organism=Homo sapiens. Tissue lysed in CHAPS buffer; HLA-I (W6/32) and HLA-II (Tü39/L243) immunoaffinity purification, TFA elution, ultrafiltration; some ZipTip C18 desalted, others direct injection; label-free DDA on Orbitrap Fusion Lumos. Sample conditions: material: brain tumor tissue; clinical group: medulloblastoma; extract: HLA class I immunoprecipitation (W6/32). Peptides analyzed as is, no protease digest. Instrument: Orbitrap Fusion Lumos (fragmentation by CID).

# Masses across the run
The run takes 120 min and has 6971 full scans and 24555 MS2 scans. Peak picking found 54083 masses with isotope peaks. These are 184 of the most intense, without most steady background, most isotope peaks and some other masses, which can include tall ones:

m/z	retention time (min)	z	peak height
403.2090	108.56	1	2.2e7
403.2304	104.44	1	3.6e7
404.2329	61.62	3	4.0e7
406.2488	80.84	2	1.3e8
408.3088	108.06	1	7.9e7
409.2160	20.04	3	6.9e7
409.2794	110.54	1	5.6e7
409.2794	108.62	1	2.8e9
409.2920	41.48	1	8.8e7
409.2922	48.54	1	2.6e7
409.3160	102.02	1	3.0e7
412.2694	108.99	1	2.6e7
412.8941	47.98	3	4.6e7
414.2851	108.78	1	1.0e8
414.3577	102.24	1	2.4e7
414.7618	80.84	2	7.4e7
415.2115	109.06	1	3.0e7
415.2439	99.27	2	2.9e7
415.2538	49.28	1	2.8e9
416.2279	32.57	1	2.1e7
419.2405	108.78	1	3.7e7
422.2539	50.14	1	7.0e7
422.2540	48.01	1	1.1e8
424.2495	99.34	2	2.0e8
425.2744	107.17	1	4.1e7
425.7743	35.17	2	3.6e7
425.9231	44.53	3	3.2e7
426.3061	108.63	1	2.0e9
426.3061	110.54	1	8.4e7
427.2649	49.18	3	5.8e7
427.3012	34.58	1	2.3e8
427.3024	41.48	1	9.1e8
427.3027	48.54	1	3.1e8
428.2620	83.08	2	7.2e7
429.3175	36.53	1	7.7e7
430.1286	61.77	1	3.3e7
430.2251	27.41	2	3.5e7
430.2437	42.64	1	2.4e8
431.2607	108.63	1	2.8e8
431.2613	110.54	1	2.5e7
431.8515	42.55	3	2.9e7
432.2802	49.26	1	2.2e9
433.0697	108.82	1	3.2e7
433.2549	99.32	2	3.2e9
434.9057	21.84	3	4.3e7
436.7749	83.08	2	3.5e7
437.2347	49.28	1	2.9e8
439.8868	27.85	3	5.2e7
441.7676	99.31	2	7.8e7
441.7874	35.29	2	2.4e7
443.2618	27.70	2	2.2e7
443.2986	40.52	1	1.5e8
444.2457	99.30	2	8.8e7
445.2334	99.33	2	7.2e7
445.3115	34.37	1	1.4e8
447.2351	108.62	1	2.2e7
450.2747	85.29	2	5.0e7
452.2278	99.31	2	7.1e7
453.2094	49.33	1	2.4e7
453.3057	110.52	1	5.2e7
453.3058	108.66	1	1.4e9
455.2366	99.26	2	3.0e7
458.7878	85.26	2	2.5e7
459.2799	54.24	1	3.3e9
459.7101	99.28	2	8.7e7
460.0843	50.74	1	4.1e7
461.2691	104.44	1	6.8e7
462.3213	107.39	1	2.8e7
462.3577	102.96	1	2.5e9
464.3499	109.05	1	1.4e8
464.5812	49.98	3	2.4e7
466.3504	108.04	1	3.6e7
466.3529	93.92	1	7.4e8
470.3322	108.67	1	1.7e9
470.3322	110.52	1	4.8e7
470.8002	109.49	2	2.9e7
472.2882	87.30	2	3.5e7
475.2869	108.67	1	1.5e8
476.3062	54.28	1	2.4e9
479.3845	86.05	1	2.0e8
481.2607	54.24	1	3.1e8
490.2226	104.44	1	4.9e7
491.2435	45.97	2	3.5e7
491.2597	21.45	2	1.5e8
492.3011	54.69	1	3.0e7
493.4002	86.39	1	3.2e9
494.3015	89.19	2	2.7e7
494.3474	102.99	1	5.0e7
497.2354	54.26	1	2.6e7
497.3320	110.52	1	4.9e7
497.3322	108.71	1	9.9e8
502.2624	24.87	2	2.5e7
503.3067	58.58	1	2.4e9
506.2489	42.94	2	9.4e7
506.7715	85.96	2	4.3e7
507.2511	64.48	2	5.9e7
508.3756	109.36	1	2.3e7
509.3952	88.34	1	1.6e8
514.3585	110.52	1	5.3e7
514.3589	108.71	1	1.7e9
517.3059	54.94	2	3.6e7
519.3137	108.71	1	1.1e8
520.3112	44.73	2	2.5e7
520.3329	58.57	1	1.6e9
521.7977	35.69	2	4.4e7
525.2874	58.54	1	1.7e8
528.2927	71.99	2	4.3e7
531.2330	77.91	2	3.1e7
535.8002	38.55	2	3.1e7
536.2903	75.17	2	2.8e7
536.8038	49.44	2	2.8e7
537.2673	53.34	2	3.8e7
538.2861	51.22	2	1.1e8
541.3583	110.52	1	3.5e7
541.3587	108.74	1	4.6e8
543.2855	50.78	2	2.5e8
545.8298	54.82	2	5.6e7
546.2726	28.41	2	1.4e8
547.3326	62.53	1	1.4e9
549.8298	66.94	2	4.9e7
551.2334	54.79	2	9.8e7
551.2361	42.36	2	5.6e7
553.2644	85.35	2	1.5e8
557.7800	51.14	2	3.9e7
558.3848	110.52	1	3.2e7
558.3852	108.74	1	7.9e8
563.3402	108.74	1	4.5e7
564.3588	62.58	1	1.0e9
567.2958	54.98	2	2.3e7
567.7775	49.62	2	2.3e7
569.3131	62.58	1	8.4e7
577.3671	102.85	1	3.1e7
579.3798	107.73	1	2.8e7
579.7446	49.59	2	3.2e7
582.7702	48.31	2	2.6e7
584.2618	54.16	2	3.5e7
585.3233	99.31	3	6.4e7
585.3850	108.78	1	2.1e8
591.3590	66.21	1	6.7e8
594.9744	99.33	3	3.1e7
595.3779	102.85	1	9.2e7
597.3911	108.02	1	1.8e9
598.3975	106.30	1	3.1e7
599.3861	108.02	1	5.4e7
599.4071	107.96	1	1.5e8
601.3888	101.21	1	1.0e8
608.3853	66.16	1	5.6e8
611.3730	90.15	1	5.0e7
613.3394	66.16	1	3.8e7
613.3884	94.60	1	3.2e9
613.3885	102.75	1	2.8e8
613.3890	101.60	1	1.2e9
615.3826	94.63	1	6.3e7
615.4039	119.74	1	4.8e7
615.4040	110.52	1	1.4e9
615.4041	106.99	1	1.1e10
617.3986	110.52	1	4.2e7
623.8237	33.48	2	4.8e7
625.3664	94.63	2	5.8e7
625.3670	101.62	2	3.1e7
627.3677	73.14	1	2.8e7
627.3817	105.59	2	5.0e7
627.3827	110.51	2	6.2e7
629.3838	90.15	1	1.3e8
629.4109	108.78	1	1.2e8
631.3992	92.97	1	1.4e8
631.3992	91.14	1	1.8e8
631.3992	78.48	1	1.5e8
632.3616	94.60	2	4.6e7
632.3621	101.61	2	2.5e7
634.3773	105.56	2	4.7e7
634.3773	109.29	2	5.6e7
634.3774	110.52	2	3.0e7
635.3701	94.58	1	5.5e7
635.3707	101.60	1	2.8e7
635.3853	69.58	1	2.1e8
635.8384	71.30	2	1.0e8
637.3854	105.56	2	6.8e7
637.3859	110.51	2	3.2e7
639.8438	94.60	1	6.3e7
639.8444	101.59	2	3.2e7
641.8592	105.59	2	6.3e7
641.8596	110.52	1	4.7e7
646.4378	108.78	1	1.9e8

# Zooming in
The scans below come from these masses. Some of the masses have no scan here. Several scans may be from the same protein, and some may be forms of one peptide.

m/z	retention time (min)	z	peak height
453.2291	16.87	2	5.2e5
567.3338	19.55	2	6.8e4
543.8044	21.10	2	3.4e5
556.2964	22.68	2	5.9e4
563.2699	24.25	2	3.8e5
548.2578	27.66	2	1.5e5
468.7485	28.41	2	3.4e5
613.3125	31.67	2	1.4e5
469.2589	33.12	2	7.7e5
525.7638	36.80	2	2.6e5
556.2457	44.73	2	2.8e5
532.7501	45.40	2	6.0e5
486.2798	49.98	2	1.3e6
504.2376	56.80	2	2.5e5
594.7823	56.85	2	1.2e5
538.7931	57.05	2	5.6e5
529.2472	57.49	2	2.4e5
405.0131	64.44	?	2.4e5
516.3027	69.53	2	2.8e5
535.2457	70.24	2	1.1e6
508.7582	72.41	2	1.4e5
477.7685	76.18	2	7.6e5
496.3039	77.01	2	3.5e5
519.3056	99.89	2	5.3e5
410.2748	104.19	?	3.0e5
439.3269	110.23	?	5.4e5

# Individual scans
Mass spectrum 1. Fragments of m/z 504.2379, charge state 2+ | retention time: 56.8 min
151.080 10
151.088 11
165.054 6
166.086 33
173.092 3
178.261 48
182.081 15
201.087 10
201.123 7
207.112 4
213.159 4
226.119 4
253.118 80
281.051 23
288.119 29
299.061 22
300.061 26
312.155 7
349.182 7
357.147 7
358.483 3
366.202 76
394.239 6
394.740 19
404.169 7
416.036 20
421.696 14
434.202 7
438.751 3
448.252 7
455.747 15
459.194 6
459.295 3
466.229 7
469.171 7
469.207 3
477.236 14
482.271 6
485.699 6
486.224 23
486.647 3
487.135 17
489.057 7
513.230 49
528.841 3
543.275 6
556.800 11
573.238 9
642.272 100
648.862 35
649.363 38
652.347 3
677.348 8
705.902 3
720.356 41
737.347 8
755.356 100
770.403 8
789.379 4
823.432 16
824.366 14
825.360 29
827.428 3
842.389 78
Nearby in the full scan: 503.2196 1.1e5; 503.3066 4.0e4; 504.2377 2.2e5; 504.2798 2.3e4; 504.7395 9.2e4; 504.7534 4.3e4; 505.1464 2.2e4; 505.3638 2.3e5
Interpretation: AESPQELSF (confidence 0.99)
Protein: Embryonal Fyn-associated substrate (EFS, O43281)
What each peak is: {"166.086": "y1", "173.092": "a2", "201.087": "b2", "201.123": "LS internal", "226.119": "PQ internal", "253.118": "y2", "288.119": "b3", "366.202": "y3", "477.236": "y4-H2O", "513.230": "b5", "642.272": "b6", "720.356": "y6", "737.347": "b7-H2O", "755.356": "b7", "789.379": "y7-H2O", "825.360": "b8-NH3", "842.389": "b8"}

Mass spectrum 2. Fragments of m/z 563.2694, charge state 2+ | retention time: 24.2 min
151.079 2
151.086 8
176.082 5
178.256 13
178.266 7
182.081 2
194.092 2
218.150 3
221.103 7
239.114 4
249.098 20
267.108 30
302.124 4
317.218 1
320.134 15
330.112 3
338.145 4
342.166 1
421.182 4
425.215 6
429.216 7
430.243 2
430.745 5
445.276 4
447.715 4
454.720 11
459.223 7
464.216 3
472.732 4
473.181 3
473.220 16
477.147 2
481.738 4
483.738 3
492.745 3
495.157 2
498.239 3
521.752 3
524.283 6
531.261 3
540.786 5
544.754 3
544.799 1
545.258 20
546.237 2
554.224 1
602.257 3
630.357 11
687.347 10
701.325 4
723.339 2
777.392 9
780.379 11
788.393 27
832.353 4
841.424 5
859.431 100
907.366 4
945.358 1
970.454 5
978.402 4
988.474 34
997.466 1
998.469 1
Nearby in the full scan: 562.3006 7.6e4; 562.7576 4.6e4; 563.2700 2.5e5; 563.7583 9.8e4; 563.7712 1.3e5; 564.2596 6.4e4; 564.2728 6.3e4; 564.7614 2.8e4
Interpretation: HEATYVRSY (confidence 0.99)
Protein: Pleckstrin homology domain-containing family B member 1 (PLEKHB1, Q9UF11)
What each peak is: {"182.081": "y1", "239.114": "a2", "249.098": "b2-H2O", "267.108": "b2", "320.134": "b3-H2O", "338.145": "b3", "421.182": "b4-H2O", "425.215": "y3", "429.216": "b7 2+", "464.216": "b8-NH3 2+", "472.732": "b8 2+", "524.283": "y4", "602.257": "b5", "687.347": "y5", "701.325": "b6", "788.393": "y6", "841.424": "y7-H2O", "859.431": "y7", "970.454": "y8-H2O", "988.474": "y8"}

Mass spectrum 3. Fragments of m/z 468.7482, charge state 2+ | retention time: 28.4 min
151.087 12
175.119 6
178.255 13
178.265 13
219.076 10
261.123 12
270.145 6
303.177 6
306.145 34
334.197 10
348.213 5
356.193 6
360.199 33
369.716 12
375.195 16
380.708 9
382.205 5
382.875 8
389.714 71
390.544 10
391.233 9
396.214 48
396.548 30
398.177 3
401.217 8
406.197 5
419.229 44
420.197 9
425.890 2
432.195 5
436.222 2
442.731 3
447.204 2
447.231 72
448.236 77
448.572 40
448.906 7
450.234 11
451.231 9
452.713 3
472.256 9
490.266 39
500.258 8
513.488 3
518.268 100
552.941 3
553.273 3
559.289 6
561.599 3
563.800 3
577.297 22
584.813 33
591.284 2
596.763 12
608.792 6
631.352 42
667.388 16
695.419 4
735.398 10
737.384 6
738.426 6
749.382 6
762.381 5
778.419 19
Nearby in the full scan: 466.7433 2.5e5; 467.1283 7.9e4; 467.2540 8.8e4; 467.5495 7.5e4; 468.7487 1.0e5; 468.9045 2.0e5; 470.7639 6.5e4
Interpretation: SAFLASGQR (confidence 0.99)
Protein: Telomeric repeat-binding factor 2-interacting protein 1 (TERF2IP, Q9NYB0)
What each peak is: {"175.119": "y1", "303.177": "y2", "306.145": "b3", "360.199": "y3", "380.708": "y7-H2O 2+", "389.714": "y7 2+", "391.233": "a4", "401.217": "b4-H2O", "419.229": "b4", "447.231": "y4", "472.256": "b5-H2O", "490.266": "b5", "500.258": "y5-H2O", "518.268": "y5", "559.289": "b6-H2O", "577.297": "b6", "631.352": "y6", "762.381": "b8", "778.419": "y7"}

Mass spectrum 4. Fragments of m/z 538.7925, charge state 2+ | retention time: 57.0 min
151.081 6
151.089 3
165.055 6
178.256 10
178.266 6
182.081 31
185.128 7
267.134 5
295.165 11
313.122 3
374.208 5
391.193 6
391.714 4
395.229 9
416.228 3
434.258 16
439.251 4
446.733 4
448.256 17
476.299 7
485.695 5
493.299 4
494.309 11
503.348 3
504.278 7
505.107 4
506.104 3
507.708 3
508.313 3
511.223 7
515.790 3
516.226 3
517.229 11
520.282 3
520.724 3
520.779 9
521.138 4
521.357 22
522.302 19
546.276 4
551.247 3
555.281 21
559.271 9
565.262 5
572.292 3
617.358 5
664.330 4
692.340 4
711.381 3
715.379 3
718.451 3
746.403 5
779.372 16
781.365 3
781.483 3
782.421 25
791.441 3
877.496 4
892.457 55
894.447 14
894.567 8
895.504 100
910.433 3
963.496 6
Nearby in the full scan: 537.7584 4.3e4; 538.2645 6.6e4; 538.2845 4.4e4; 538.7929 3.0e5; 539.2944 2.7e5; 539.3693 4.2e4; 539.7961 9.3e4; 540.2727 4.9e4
Interpretation: LALSHPYLY (confidence 0.99)
Protein: Prostacyclin receptor (PTGIR, P43119)
What each peak is: {"182.081": "y1", "185.128": "b2", "295.165": "y2", "374.208": "PYL internal", "391.714": "b7 2+", "439.251": "b8-H2O 2+", "446.733": "y7 2+", "448.256": "b8 2+", "494.309": "a5", "522.302": "b5", "555.281": "y4", "692.340": "y5", "779.372": "y6", "782.421": "b7", "877.496": "b8-H2O", "892.457": "y7", "895.504": "b8", "963.496": "y8"}

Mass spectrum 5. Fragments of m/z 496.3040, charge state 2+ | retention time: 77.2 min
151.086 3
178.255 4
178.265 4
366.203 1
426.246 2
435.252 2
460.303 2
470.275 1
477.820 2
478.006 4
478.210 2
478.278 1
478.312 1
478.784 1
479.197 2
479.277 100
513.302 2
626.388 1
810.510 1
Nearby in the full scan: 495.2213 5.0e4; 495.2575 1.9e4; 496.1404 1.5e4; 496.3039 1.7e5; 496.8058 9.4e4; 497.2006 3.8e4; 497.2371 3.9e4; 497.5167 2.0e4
Interpretation: no confident match

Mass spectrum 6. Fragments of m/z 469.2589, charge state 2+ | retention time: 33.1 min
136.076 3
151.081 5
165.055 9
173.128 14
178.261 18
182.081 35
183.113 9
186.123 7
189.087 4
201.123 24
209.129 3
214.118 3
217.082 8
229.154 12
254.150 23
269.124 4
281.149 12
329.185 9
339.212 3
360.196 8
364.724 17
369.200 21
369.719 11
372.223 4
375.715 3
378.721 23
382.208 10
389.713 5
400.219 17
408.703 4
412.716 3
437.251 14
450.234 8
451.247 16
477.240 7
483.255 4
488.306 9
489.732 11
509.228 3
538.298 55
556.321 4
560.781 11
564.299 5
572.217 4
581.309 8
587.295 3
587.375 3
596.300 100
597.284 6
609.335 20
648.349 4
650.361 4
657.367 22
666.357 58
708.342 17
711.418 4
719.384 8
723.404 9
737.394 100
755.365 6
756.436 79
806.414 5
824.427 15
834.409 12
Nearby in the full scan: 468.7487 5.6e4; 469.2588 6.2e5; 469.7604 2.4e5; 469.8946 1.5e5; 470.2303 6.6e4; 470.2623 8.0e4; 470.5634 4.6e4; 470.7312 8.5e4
Interpretation: LSAGATRVY (confidence 0.99)
Protein: Ribose-phosphate pyrophosphokinase 1 (PRPS1, P60891) (or a close relative)
What each peak is: {"136.076": "imm. Y", "173.128": "a2", "182.081": "y1", "183.113": "b2-H2O", "201.123": "b2", "254.150": "b3-H2O", "281.149": "y2", "329.185": "b4", "360.196": "y7-H2O 2+", "369.200": "y7 2+", "369.719": "b8-H2O 2+", "372.223": "a5", "378.721": "b8 2+", "382.208": "b5-H2O", "400.219": "b5", "412.716": "y8 2+", "437.251": "y3", "483.255": "b6-H2O", "538.298": "y4", "609.335": "y5", "648.349": "y6-H2O", "657.367": "b7", "666.357": "y6", "719.384": "y7-H2O", "737.394": "y7", "756.436": "b8", "806.414": "y8-H2O", "824.427": "y8"}

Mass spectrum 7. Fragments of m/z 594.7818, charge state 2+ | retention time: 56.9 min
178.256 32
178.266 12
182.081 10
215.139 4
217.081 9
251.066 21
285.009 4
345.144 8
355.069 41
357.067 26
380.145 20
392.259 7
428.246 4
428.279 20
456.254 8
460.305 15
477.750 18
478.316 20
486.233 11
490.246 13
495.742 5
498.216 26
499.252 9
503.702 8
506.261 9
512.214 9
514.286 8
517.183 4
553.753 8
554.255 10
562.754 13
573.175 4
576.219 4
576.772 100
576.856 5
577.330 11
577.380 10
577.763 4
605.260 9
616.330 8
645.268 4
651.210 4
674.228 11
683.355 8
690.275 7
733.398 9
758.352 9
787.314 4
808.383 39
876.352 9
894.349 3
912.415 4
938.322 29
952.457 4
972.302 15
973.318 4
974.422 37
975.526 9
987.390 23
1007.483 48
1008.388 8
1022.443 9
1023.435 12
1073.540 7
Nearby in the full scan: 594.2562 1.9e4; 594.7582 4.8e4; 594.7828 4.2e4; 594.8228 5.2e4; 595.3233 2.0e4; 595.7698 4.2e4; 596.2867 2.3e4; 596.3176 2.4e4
Interpretation: LTTDLHYYY (confidence 0.90)
Protein: Ceramide synthase 6 (CERS6, Q6ZMG9)
What each peak is: {"182.081": "y1", "215.139": "b2", "345.144": "y2", "645.268": "y4", "758.352": "y5", "974.422": "y7", "1007.483": "b8"}
Likely interfering peptide: SEYPGAGSSSVF, 2+, precursor 594.26. Ions: b2 217.081, b3 380.145, b6 605.260, y9 808.383, b11 1022.443

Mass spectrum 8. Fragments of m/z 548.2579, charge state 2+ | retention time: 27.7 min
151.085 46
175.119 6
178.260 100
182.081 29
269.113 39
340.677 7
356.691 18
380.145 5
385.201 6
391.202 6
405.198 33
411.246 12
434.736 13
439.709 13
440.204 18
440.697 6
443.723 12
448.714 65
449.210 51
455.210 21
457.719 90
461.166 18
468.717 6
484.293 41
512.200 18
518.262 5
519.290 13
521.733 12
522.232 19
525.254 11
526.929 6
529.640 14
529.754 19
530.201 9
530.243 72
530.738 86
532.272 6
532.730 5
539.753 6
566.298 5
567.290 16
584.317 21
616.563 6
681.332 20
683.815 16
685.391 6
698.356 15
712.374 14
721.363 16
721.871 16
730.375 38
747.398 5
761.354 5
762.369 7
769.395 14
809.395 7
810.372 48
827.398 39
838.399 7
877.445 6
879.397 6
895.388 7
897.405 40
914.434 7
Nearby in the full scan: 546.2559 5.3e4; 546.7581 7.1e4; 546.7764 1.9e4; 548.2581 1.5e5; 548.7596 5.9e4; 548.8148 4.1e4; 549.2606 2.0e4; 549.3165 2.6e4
Interpretation: QERGINESY (confidence 0.99)
Protein: Palmitoyl-protein thioesterase 1 (PPT1, P50897)
What each peak is: {"182.081": "y1", "269.113": "y2", "340.677": "b6-H2O 2+", "380.145": "y3-H2O", "405.198": "b7-H2O 2+", "448.714": "b8-H2O 2+", "449.210": "b8-NH3 2+", "457.719": "b8 2+", "512.200": "y4", "566.298": "b5-H2O", "567.290": "b5-NH3", "584.317": "b5", "681.332": "b6-NH3", "698.356": "b6", "809.395": "b7-H2O", "810.372": "b7-NH3", "827.398": "b7", "838.399": "y7", "897.405": "b8-NH3", "914.434": "b8"}

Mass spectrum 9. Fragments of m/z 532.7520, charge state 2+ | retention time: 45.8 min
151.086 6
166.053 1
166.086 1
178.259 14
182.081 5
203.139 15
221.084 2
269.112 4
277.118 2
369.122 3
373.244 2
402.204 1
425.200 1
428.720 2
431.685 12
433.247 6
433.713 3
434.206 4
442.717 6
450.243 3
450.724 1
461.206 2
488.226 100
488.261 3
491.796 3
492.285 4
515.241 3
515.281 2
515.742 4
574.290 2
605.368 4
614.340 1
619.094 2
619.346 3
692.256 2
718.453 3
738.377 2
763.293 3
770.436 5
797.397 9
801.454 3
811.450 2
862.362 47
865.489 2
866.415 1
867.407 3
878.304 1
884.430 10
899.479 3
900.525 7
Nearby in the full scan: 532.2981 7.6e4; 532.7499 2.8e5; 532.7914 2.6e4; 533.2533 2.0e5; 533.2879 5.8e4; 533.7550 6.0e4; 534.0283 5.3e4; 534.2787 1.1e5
Interpretation: unknown

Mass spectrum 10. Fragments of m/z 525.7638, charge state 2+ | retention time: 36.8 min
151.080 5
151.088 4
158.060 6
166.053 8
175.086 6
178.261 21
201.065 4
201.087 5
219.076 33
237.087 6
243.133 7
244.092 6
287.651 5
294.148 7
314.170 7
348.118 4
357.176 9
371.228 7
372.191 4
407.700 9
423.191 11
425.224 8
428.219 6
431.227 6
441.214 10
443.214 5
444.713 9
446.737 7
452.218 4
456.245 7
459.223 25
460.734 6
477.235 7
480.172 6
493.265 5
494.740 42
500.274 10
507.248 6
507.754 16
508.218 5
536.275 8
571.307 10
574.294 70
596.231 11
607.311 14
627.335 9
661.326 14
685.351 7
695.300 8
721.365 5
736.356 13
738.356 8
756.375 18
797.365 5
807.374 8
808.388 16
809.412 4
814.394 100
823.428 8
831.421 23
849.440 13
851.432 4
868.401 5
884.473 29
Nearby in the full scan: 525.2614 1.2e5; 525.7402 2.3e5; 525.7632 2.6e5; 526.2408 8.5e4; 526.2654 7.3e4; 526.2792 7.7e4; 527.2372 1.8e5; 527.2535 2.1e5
Interpretation: ELFSPGGSTR (confidence 0.90)
Protein: Protein patched homolog 2 (PTCH2, Q9Y6C5)
What each peak is: {"243.133": "b2", "287.651": "y6 2+", "372.191": "b3-H2O", "459.223": "b4-H2O", "477.235": "b4", "574.294": "b5", "661.326": "y7", "808.388": "y8"}

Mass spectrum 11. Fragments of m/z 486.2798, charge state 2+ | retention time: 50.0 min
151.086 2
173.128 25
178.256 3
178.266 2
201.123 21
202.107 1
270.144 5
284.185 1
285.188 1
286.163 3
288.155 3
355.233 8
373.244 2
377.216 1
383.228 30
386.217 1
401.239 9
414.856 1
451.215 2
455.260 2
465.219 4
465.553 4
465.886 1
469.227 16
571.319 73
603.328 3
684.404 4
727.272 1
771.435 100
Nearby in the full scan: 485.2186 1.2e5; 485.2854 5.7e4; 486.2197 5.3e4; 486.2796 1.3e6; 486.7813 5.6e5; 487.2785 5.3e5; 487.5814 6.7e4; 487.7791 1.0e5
Interpretation: TVSIPGLER (confidence 0.90)
Protein: Coatomer subunit gamma-1 (COPG1, Q9Y678)
What each peak is: {"173.128": "a2", "201.123": "b2", "270.144": "b3-H2O", "286.163": "y5 2+", "288.155": "b3", "373.244": "a4", "377.216": "y7-H2O 2+", "383.228": "b4-H2O", "386.217": "y7 2+", "401.239": "b4", "571.319": "y5", "684.404": "y6", "771.435": "y7"}

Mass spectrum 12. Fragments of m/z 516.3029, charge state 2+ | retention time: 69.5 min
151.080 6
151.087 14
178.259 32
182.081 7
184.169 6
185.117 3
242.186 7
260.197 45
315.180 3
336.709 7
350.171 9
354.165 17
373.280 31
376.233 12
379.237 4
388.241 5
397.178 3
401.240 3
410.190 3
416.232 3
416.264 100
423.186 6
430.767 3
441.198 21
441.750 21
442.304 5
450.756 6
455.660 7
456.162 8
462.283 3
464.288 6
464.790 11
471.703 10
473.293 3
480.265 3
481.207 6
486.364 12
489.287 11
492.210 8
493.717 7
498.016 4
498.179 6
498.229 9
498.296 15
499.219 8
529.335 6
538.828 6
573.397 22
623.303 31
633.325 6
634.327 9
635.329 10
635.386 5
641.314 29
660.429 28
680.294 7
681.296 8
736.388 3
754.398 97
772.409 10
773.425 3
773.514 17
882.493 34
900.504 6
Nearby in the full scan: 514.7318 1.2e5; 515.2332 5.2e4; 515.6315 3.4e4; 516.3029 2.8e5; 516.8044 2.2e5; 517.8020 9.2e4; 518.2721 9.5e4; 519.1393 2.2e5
Interpretation: EELSSILKL (confidence 0.99)
Protein: Interleukin-6 receptor subunit beta (IL6ST, P40189)
What each peak is: {"242.186": "y2-H2O", "260.197": "y2", "354.165": "b3-H2O", "373.280": "y3", "401.240": "LSSI internal", "441.198": "b4-H2O", "441.750": "b8-H2O 2+", "442.304": "SILK internal", "450.756": "b8 2+", "486.364": "y4", "573.397": "y5", "641.314": "b6-H2O", "660.429": "y6", "754.398": "b7-H2O", "772.409": "b7", "773.514": "y7", "882.493": "b8-H2O", "900.504": "b8"}

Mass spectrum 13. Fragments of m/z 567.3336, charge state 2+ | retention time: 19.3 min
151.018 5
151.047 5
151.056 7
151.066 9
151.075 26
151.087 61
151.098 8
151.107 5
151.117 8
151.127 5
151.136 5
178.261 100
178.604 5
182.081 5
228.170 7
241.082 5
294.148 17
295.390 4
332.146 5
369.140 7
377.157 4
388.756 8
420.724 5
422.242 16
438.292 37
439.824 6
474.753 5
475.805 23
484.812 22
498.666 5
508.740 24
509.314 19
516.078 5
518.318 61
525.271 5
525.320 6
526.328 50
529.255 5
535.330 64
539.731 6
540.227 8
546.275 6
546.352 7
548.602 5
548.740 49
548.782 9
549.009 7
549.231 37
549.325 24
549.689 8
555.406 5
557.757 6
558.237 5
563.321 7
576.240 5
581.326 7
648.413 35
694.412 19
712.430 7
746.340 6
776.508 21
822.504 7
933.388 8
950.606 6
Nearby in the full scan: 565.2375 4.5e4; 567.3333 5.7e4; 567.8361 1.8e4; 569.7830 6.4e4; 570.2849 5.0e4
Interpretation: EEVKLIKKM(+15.99) (confidence 0.99)
Protein: Ferritin light chain (FTL, P02792)
What each peak is: {"241.082": "b2-H2O", "294.148": "y2", "388.756": "y6 2+", "422.242": "y3", "438.292": "y7 2+", "475.805": "b8-H2O 2+", "484.812": "b8 2+", "535.330": "y4", "581.326": "b5-H2O", "648.413": "y5", "694.412": "b6-H2O", "712.430": "b6", "776.508": "y6", "822.504": "b7-H2O", "950.606": "b8-H2O"}

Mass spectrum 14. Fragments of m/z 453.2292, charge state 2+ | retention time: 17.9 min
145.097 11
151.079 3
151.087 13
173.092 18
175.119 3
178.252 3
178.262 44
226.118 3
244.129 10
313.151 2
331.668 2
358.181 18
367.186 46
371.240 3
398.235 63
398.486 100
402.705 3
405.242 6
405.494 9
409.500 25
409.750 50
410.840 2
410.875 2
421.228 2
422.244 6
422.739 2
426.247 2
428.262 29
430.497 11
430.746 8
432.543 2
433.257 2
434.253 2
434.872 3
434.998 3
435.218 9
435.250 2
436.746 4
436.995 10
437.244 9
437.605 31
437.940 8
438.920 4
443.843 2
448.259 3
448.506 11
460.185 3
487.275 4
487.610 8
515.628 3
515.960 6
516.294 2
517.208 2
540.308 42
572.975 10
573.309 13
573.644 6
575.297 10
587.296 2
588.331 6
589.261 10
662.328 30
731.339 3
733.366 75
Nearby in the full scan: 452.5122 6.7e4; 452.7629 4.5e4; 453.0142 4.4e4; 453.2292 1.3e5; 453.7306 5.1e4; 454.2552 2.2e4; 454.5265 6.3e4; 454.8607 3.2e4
Interpretation: TAASM(+15.99)GPVR (confidence 0.99)
Protein: CCN family member 2 (CCN2, P29279)
What each peak is: {"145.097": "a2", "173.092": "b2", "175.119": "y1", "226.118": "b3-H2O", "244.129": "b3", "313.151": "b4-H2O", "331.668": "y6 2+", "358.181": "y7-H2O 2+", "367.186": "y7 2+", "371.240": "y3", "402.705": "y8 2+", "421.228": "prec-CH4SO 2+", "428.262": "y4", "460.185": "b5-H2O", "517.208": "b6-H2O", "575.297": "y5", "662.328": "y6", "731.339": "b8", "733.366": "y7"}

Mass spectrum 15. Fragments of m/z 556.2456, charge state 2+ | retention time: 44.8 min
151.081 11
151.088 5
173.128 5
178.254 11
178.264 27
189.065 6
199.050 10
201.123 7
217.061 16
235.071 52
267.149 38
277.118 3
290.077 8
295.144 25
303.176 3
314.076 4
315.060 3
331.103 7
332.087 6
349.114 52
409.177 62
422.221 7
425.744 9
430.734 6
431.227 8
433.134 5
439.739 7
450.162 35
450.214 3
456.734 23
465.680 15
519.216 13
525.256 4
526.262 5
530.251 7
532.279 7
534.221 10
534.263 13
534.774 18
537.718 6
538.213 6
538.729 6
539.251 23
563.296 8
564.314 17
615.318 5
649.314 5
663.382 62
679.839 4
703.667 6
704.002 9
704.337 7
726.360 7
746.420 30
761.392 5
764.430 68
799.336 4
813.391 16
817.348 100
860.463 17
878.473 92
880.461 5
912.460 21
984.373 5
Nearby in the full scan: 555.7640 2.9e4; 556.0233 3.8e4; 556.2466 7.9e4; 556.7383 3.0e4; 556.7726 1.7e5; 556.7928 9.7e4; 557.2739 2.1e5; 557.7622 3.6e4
Interpretation: VTRENCNEF (confidence 0.70); else something unlisted (confidence 0.30)
Protein: A disintegrin and metalloproteinase with thrombospondin motifs 20 (ADAMTS20, P59510), if the peptide is right
What each peak is: {"173.128": "a2", "201.123": "b2", "277.118": "y2-H2O", "409.177": "y3", "799.336": "b7-H2O", "817.348": "b7"}

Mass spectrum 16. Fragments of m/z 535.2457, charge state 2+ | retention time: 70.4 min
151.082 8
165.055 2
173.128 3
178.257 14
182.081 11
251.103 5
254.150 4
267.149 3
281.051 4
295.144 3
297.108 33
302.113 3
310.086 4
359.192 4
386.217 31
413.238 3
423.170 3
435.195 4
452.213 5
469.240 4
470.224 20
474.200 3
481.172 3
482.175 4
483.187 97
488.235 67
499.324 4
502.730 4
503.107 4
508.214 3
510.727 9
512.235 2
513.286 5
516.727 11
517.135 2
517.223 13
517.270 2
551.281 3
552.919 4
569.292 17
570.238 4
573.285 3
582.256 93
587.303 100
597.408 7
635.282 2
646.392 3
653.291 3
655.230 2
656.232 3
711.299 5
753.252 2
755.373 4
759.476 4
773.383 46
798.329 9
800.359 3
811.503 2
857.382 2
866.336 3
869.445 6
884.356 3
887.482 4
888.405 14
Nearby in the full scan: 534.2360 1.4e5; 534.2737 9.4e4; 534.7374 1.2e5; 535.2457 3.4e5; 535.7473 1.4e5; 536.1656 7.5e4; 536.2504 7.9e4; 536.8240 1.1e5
Interpretation: GTISEVWDY (confidence 0.99)
Protein: Fatty acid CoA ligase Acsl3 (ACSL3, O95573)
What each peak is: {"182.081": "y1", "254.150": "b3-H2O", "297.108": "y2", "302.113": "WD internal", "359.192": "b4", "470.224": "b5-H2O", "483.187": "y3", "488.235": "b5", "569.292": "b6-H2O", "582.256": "y4", "587.303": "b6", "711.299": "y5", "755.373": "b7-H2O", "773.383": "b7", "798.329": "y6", "888.405": "b8"}

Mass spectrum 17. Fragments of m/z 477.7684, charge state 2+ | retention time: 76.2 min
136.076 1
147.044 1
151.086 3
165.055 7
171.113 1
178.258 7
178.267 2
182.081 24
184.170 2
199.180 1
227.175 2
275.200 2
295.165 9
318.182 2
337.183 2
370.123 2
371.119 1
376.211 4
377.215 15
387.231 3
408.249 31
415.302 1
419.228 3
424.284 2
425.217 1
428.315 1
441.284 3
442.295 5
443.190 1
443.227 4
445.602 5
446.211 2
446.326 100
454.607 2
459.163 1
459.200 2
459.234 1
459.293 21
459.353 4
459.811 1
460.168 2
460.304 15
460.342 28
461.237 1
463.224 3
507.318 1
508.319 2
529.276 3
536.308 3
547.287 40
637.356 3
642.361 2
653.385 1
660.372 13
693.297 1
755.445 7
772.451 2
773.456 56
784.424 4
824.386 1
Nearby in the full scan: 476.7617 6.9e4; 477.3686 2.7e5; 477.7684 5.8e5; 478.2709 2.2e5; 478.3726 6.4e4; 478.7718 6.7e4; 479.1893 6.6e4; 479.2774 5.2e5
Interpretation: AVFTGALIY (confidence 0.99)
Protein: Epithelial membrane protein 3 (EMP3, P54852)
What each peak is: {"136.076": "imm. Y", "171.113": "b2", "182.081": "y1", "199.180": "LI-CO internal", "227.175": "LI internal", "295.165": "y2", "318.182": "b3", "408.249": "y3", "419.228": "b4", "529.276": "b6-H2O", "536.308": "y5", "547.287": "b6", "637.356": "y6", "642.361": "b7-H2O", "660.372": "b7", "755.445": "b8-H2O", "773.456": "b8", "784.424": "y7"}

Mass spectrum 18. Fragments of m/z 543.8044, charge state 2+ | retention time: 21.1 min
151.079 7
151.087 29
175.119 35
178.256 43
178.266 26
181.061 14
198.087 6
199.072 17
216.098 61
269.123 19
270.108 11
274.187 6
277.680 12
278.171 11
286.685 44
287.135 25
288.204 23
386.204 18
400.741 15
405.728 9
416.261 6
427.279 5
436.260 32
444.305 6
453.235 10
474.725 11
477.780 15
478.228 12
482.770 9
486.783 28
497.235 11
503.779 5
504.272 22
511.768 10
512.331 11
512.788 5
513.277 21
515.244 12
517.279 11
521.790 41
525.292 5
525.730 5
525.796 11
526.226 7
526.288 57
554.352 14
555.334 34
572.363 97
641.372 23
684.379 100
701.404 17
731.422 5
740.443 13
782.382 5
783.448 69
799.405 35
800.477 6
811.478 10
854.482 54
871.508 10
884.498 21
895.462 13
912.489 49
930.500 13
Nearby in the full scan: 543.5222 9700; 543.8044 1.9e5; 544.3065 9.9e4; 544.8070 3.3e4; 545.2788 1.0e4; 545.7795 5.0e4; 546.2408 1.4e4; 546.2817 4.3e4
Interpretation: NTAVEQRLR (confidence 0.99)
Protein: Supervillin (SVIL, O95425)
What each peak is: {"175.119": "y1", "198.087": "b2-H2O", "199.072": "b2-NH3", "216.098": "b2", "269.123": "b3-H2O", "270.108": "b3-NH3", "278.171": "y4-NH3 2+", "286.685": "y4 2+", "287.135": "b3", "288.204": "y2", "386.204": "b4", "400.741": "y6 2+", "427.279": "y3-NH3", "436.260": "y7 2+", "444.305": "y3", "477.780": "y8-H2O 2+", "486.783": "y8 2+", "497.235": "b5-H2O", "513.277": "VEQR internal", "515.244": "b5", "554.352": "y4-H2O", "555.334": "y4-NH3", "572.363": "y4", "684.379": "y5-NH3", "701.404": "y5", "782.382": "b7-NH3", "783.448": "y6-NH3", "799.405": "b7", "800.477": "y6", "854.482": "y7-NH3", "871.508": "y7", "884.498": "a8", "895.462": "b8-NH3", "912.489": "b8"}

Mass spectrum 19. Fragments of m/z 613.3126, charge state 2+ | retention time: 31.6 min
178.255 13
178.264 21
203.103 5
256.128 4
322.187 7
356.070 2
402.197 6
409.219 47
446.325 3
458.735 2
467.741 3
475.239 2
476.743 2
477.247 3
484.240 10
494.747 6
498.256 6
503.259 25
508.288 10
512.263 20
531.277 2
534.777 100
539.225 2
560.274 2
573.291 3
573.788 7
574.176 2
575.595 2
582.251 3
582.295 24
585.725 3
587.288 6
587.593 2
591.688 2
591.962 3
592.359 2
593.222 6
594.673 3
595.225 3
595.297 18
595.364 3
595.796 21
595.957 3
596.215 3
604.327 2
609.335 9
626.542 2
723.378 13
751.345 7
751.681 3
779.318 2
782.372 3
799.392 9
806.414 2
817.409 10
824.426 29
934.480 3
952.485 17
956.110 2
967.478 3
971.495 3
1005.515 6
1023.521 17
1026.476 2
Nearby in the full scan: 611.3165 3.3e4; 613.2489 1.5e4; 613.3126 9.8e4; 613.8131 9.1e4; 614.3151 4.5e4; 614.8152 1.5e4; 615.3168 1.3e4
Interpretation: TTAQTNTVSFR (confidence 0.99)
Protein: Serine-protein kinase ATM (ATM, Q13315)
What each peak is: {"203.103": "b2", "256.128": "b3-H2O", "322.187": "y2", "402.197": "b4", "409.219": "y3", "467.741": "y8-H2O 2+", "476.743": "y8 2+", "503.259": "y9-H2O 2+", "508.288": "y4", "512.263": "y9 2+", "609.335": "y5", "723.378": "y6", "799.392": "b8-H2O", "806.414": "y7-H2O", "817.409": "b8", "824.426": "y7", "934.480": "y8-H2O", "952.485": "y8", "1005.515": "y9-H2O", "1023.521": "y9"}

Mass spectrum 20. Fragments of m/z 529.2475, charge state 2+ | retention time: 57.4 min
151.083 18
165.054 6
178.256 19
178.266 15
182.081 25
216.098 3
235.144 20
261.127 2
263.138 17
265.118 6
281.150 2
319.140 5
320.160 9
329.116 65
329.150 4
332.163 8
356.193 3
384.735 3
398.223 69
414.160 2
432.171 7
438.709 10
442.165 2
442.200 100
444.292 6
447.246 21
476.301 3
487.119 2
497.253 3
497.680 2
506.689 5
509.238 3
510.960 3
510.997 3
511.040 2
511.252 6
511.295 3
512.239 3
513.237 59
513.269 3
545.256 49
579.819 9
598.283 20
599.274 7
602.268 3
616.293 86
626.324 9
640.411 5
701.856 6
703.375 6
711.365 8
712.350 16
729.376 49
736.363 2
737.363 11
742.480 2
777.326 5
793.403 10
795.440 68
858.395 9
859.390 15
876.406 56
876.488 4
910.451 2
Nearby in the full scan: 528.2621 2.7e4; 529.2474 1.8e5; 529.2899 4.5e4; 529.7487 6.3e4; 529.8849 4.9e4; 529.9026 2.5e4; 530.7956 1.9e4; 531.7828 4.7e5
Interpretation: TNSELALM(+15.99)Y (confidence 0.99)
Protein: 3',5'-cyclic-AMP phosphodiesterase 4B (PDE4B, Q07343) (or a close relative)
What each peak is: {"182.081": "y1", "216.098": "b2", "261.127": "LM(+15.99) internal", "265.118": "y2-CH4SO", "329.116": "y2", "332.163": "ALM(+15.99) internal", "414.160": "b4-H2O", "432.171": "b4", "442.200": "y3", "513.237": "y4", "545.256": "b5", "598.283": "b6-H2O", "616.293": "b6", "626.324": "y5", "711.365": "b7-H2O", "712.350": "b7-NH3", "729.376": "b7", "858.395": "b8-H2O", "859.390": "b8-NH3", "876.406": "b8"}

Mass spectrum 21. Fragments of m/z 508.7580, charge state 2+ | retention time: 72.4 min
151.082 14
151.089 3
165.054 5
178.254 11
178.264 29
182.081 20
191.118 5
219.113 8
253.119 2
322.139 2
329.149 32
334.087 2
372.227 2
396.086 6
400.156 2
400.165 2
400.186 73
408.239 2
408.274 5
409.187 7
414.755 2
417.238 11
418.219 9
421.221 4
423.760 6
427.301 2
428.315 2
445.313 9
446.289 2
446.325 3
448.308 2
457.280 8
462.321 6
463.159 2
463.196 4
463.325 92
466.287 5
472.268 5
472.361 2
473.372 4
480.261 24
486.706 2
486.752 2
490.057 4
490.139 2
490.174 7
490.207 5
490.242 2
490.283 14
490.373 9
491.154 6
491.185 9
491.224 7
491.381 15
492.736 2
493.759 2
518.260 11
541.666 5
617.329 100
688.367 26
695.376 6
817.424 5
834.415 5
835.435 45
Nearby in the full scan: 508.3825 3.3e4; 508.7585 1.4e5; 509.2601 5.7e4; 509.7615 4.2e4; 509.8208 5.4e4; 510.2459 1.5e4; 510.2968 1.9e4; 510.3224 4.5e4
Interpretation: YASPVVAFY (confidence 0.99)
Protein: Serine/threonine-protein kinase/endoribonuclease IRE1 (ERN1, O75460)
What each peak is: {"182.081": "y1", "191.118": "AF-CO internal", "219.113": "AF internal", "322.139": "b3", "329.149": "y2", "400.186": "y3", "518.260": "b5", "617.329": "b6", "688.367": "b7", "695.376": "y6", "817.424": "b8-H2O", "835.435": "b8"}

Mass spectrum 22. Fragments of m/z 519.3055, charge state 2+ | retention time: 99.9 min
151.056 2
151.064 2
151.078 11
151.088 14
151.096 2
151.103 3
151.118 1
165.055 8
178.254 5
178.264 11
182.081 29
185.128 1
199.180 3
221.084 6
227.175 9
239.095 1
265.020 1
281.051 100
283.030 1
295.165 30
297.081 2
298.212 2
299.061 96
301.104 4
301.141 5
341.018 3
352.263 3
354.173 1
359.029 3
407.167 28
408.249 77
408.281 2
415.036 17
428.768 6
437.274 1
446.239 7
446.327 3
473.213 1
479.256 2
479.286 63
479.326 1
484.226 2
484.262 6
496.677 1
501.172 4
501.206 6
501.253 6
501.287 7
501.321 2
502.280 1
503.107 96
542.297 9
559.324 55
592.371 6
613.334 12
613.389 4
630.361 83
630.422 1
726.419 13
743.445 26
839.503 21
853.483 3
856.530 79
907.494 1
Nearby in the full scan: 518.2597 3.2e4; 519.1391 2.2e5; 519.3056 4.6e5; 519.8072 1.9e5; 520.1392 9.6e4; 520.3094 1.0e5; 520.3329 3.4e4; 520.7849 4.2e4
Interpretation: ALFNLALLY (confidence 0.99)
Protein: Protein O-mannosyl-transferase TMTC3 (TMTC3, Q6ZXV5)
What each peak is: {"182.081": "y1", "185.128": "b2", "199.180": "LL-CO internal", "227.175": "LL internal", "295.165": "y2", "298.212": "LAL internal", "408.249": "y3", "446.239": "b4", "479.286": "y4", "542.297": "b5-NH3", "559.324": "b5", "592.371": "y5", "613.334": "b6-NH3", "630.361": "b6", "726.419": "b7-NH3", "743.445": "b7", "839.503": "b8-NH3", "853.483": "y7", "856.530": "b8"}

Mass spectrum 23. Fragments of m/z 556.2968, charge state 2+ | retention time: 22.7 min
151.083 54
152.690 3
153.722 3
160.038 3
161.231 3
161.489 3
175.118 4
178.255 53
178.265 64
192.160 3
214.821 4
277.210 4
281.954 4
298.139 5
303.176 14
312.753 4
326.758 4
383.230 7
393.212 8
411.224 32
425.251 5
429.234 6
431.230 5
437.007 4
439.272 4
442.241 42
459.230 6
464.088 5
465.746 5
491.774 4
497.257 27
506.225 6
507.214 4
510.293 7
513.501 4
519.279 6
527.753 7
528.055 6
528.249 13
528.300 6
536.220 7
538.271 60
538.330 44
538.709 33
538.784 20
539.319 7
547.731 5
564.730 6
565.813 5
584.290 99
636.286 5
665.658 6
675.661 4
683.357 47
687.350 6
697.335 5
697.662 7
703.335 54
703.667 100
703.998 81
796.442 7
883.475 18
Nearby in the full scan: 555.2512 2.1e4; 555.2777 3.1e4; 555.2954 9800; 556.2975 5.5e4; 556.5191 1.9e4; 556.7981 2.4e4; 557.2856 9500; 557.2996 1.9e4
Interpretation: EVSLVSGHQR (confidence 0.99)
Protein: Ankyrin-1 (ANK1, P16157)
What each peak is: {"175.118": "y1", "298.139": "b3-H2O", "303.176": "y2", "411.224": "b4-H2O", "429.234": "b4", "442.241": "y8 2+", "491.774": "y9 2+", "497.257": "y4", "510.293": "b5-H2O", "528.300": "b5", "584.290": "y5", "683.357": "y6", "796.442": "y7", "883.475": "y8"}

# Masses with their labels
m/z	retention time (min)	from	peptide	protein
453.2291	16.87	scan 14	TAASM(+15.99)GPVR	CCN2
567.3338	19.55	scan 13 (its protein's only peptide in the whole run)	EEVKLIKKM(+15.99)	FTL (rests on one peptide)
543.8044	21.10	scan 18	NTAVEQRLR	SVIL
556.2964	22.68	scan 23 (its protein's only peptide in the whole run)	EVSLVSGHQR	ANK1 (rests on one peptide)
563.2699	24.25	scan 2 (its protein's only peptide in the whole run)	HEATYVRSY	PLEKHB1 (rests on one peptide)
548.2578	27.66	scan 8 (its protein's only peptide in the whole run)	QERGINESY	PPT1 (rests on one peptide)
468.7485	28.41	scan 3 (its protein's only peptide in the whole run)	SAFLASGQR	TERF2IP (rests on one peptide)
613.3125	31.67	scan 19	TTAQTNTVSFR	ATM
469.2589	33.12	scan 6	LSAGATRVY	PRPS1 (or a close relative)
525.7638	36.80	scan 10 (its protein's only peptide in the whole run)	ELFSPGGSTR	PTCH2 (rests on one peptide)
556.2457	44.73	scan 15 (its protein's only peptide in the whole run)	VTRENCNEF (uncertain)	ADAMTS20, if the peptide is right (rests on one peptide)
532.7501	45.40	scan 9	unknown	-
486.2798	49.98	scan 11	TVSIPGLER	COPG1
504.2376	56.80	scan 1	AESPQELSF	EFS
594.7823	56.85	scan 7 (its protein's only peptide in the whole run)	LTTDLHYYY	CERS6 (rests on one peptide)
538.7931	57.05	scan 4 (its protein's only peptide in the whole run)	LALSHPYLY	PTGIR (rests on one peptide)
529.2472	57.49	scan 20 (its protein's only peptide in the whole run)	TNSELALM(+15.99)Y	PDE4B (or a close relative) (rests on one peptide)
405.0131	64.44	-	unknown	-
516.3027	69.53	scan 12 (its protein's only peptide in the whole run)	EELSSILKL	IL6ST (rests on one peptide)
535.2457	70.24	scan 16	GTISEVWDY	ACSL3
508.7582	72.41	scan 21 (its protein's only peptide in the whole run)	YASPVVAFY	ERN1 (rests on one peptide)
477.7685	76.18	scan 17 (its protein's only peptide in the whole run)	AVFTGALIY	EMP3 (rests on one peptide)
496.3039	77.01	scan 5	unknown	-
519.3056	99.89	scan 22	ALFNLALLY	TMTC3
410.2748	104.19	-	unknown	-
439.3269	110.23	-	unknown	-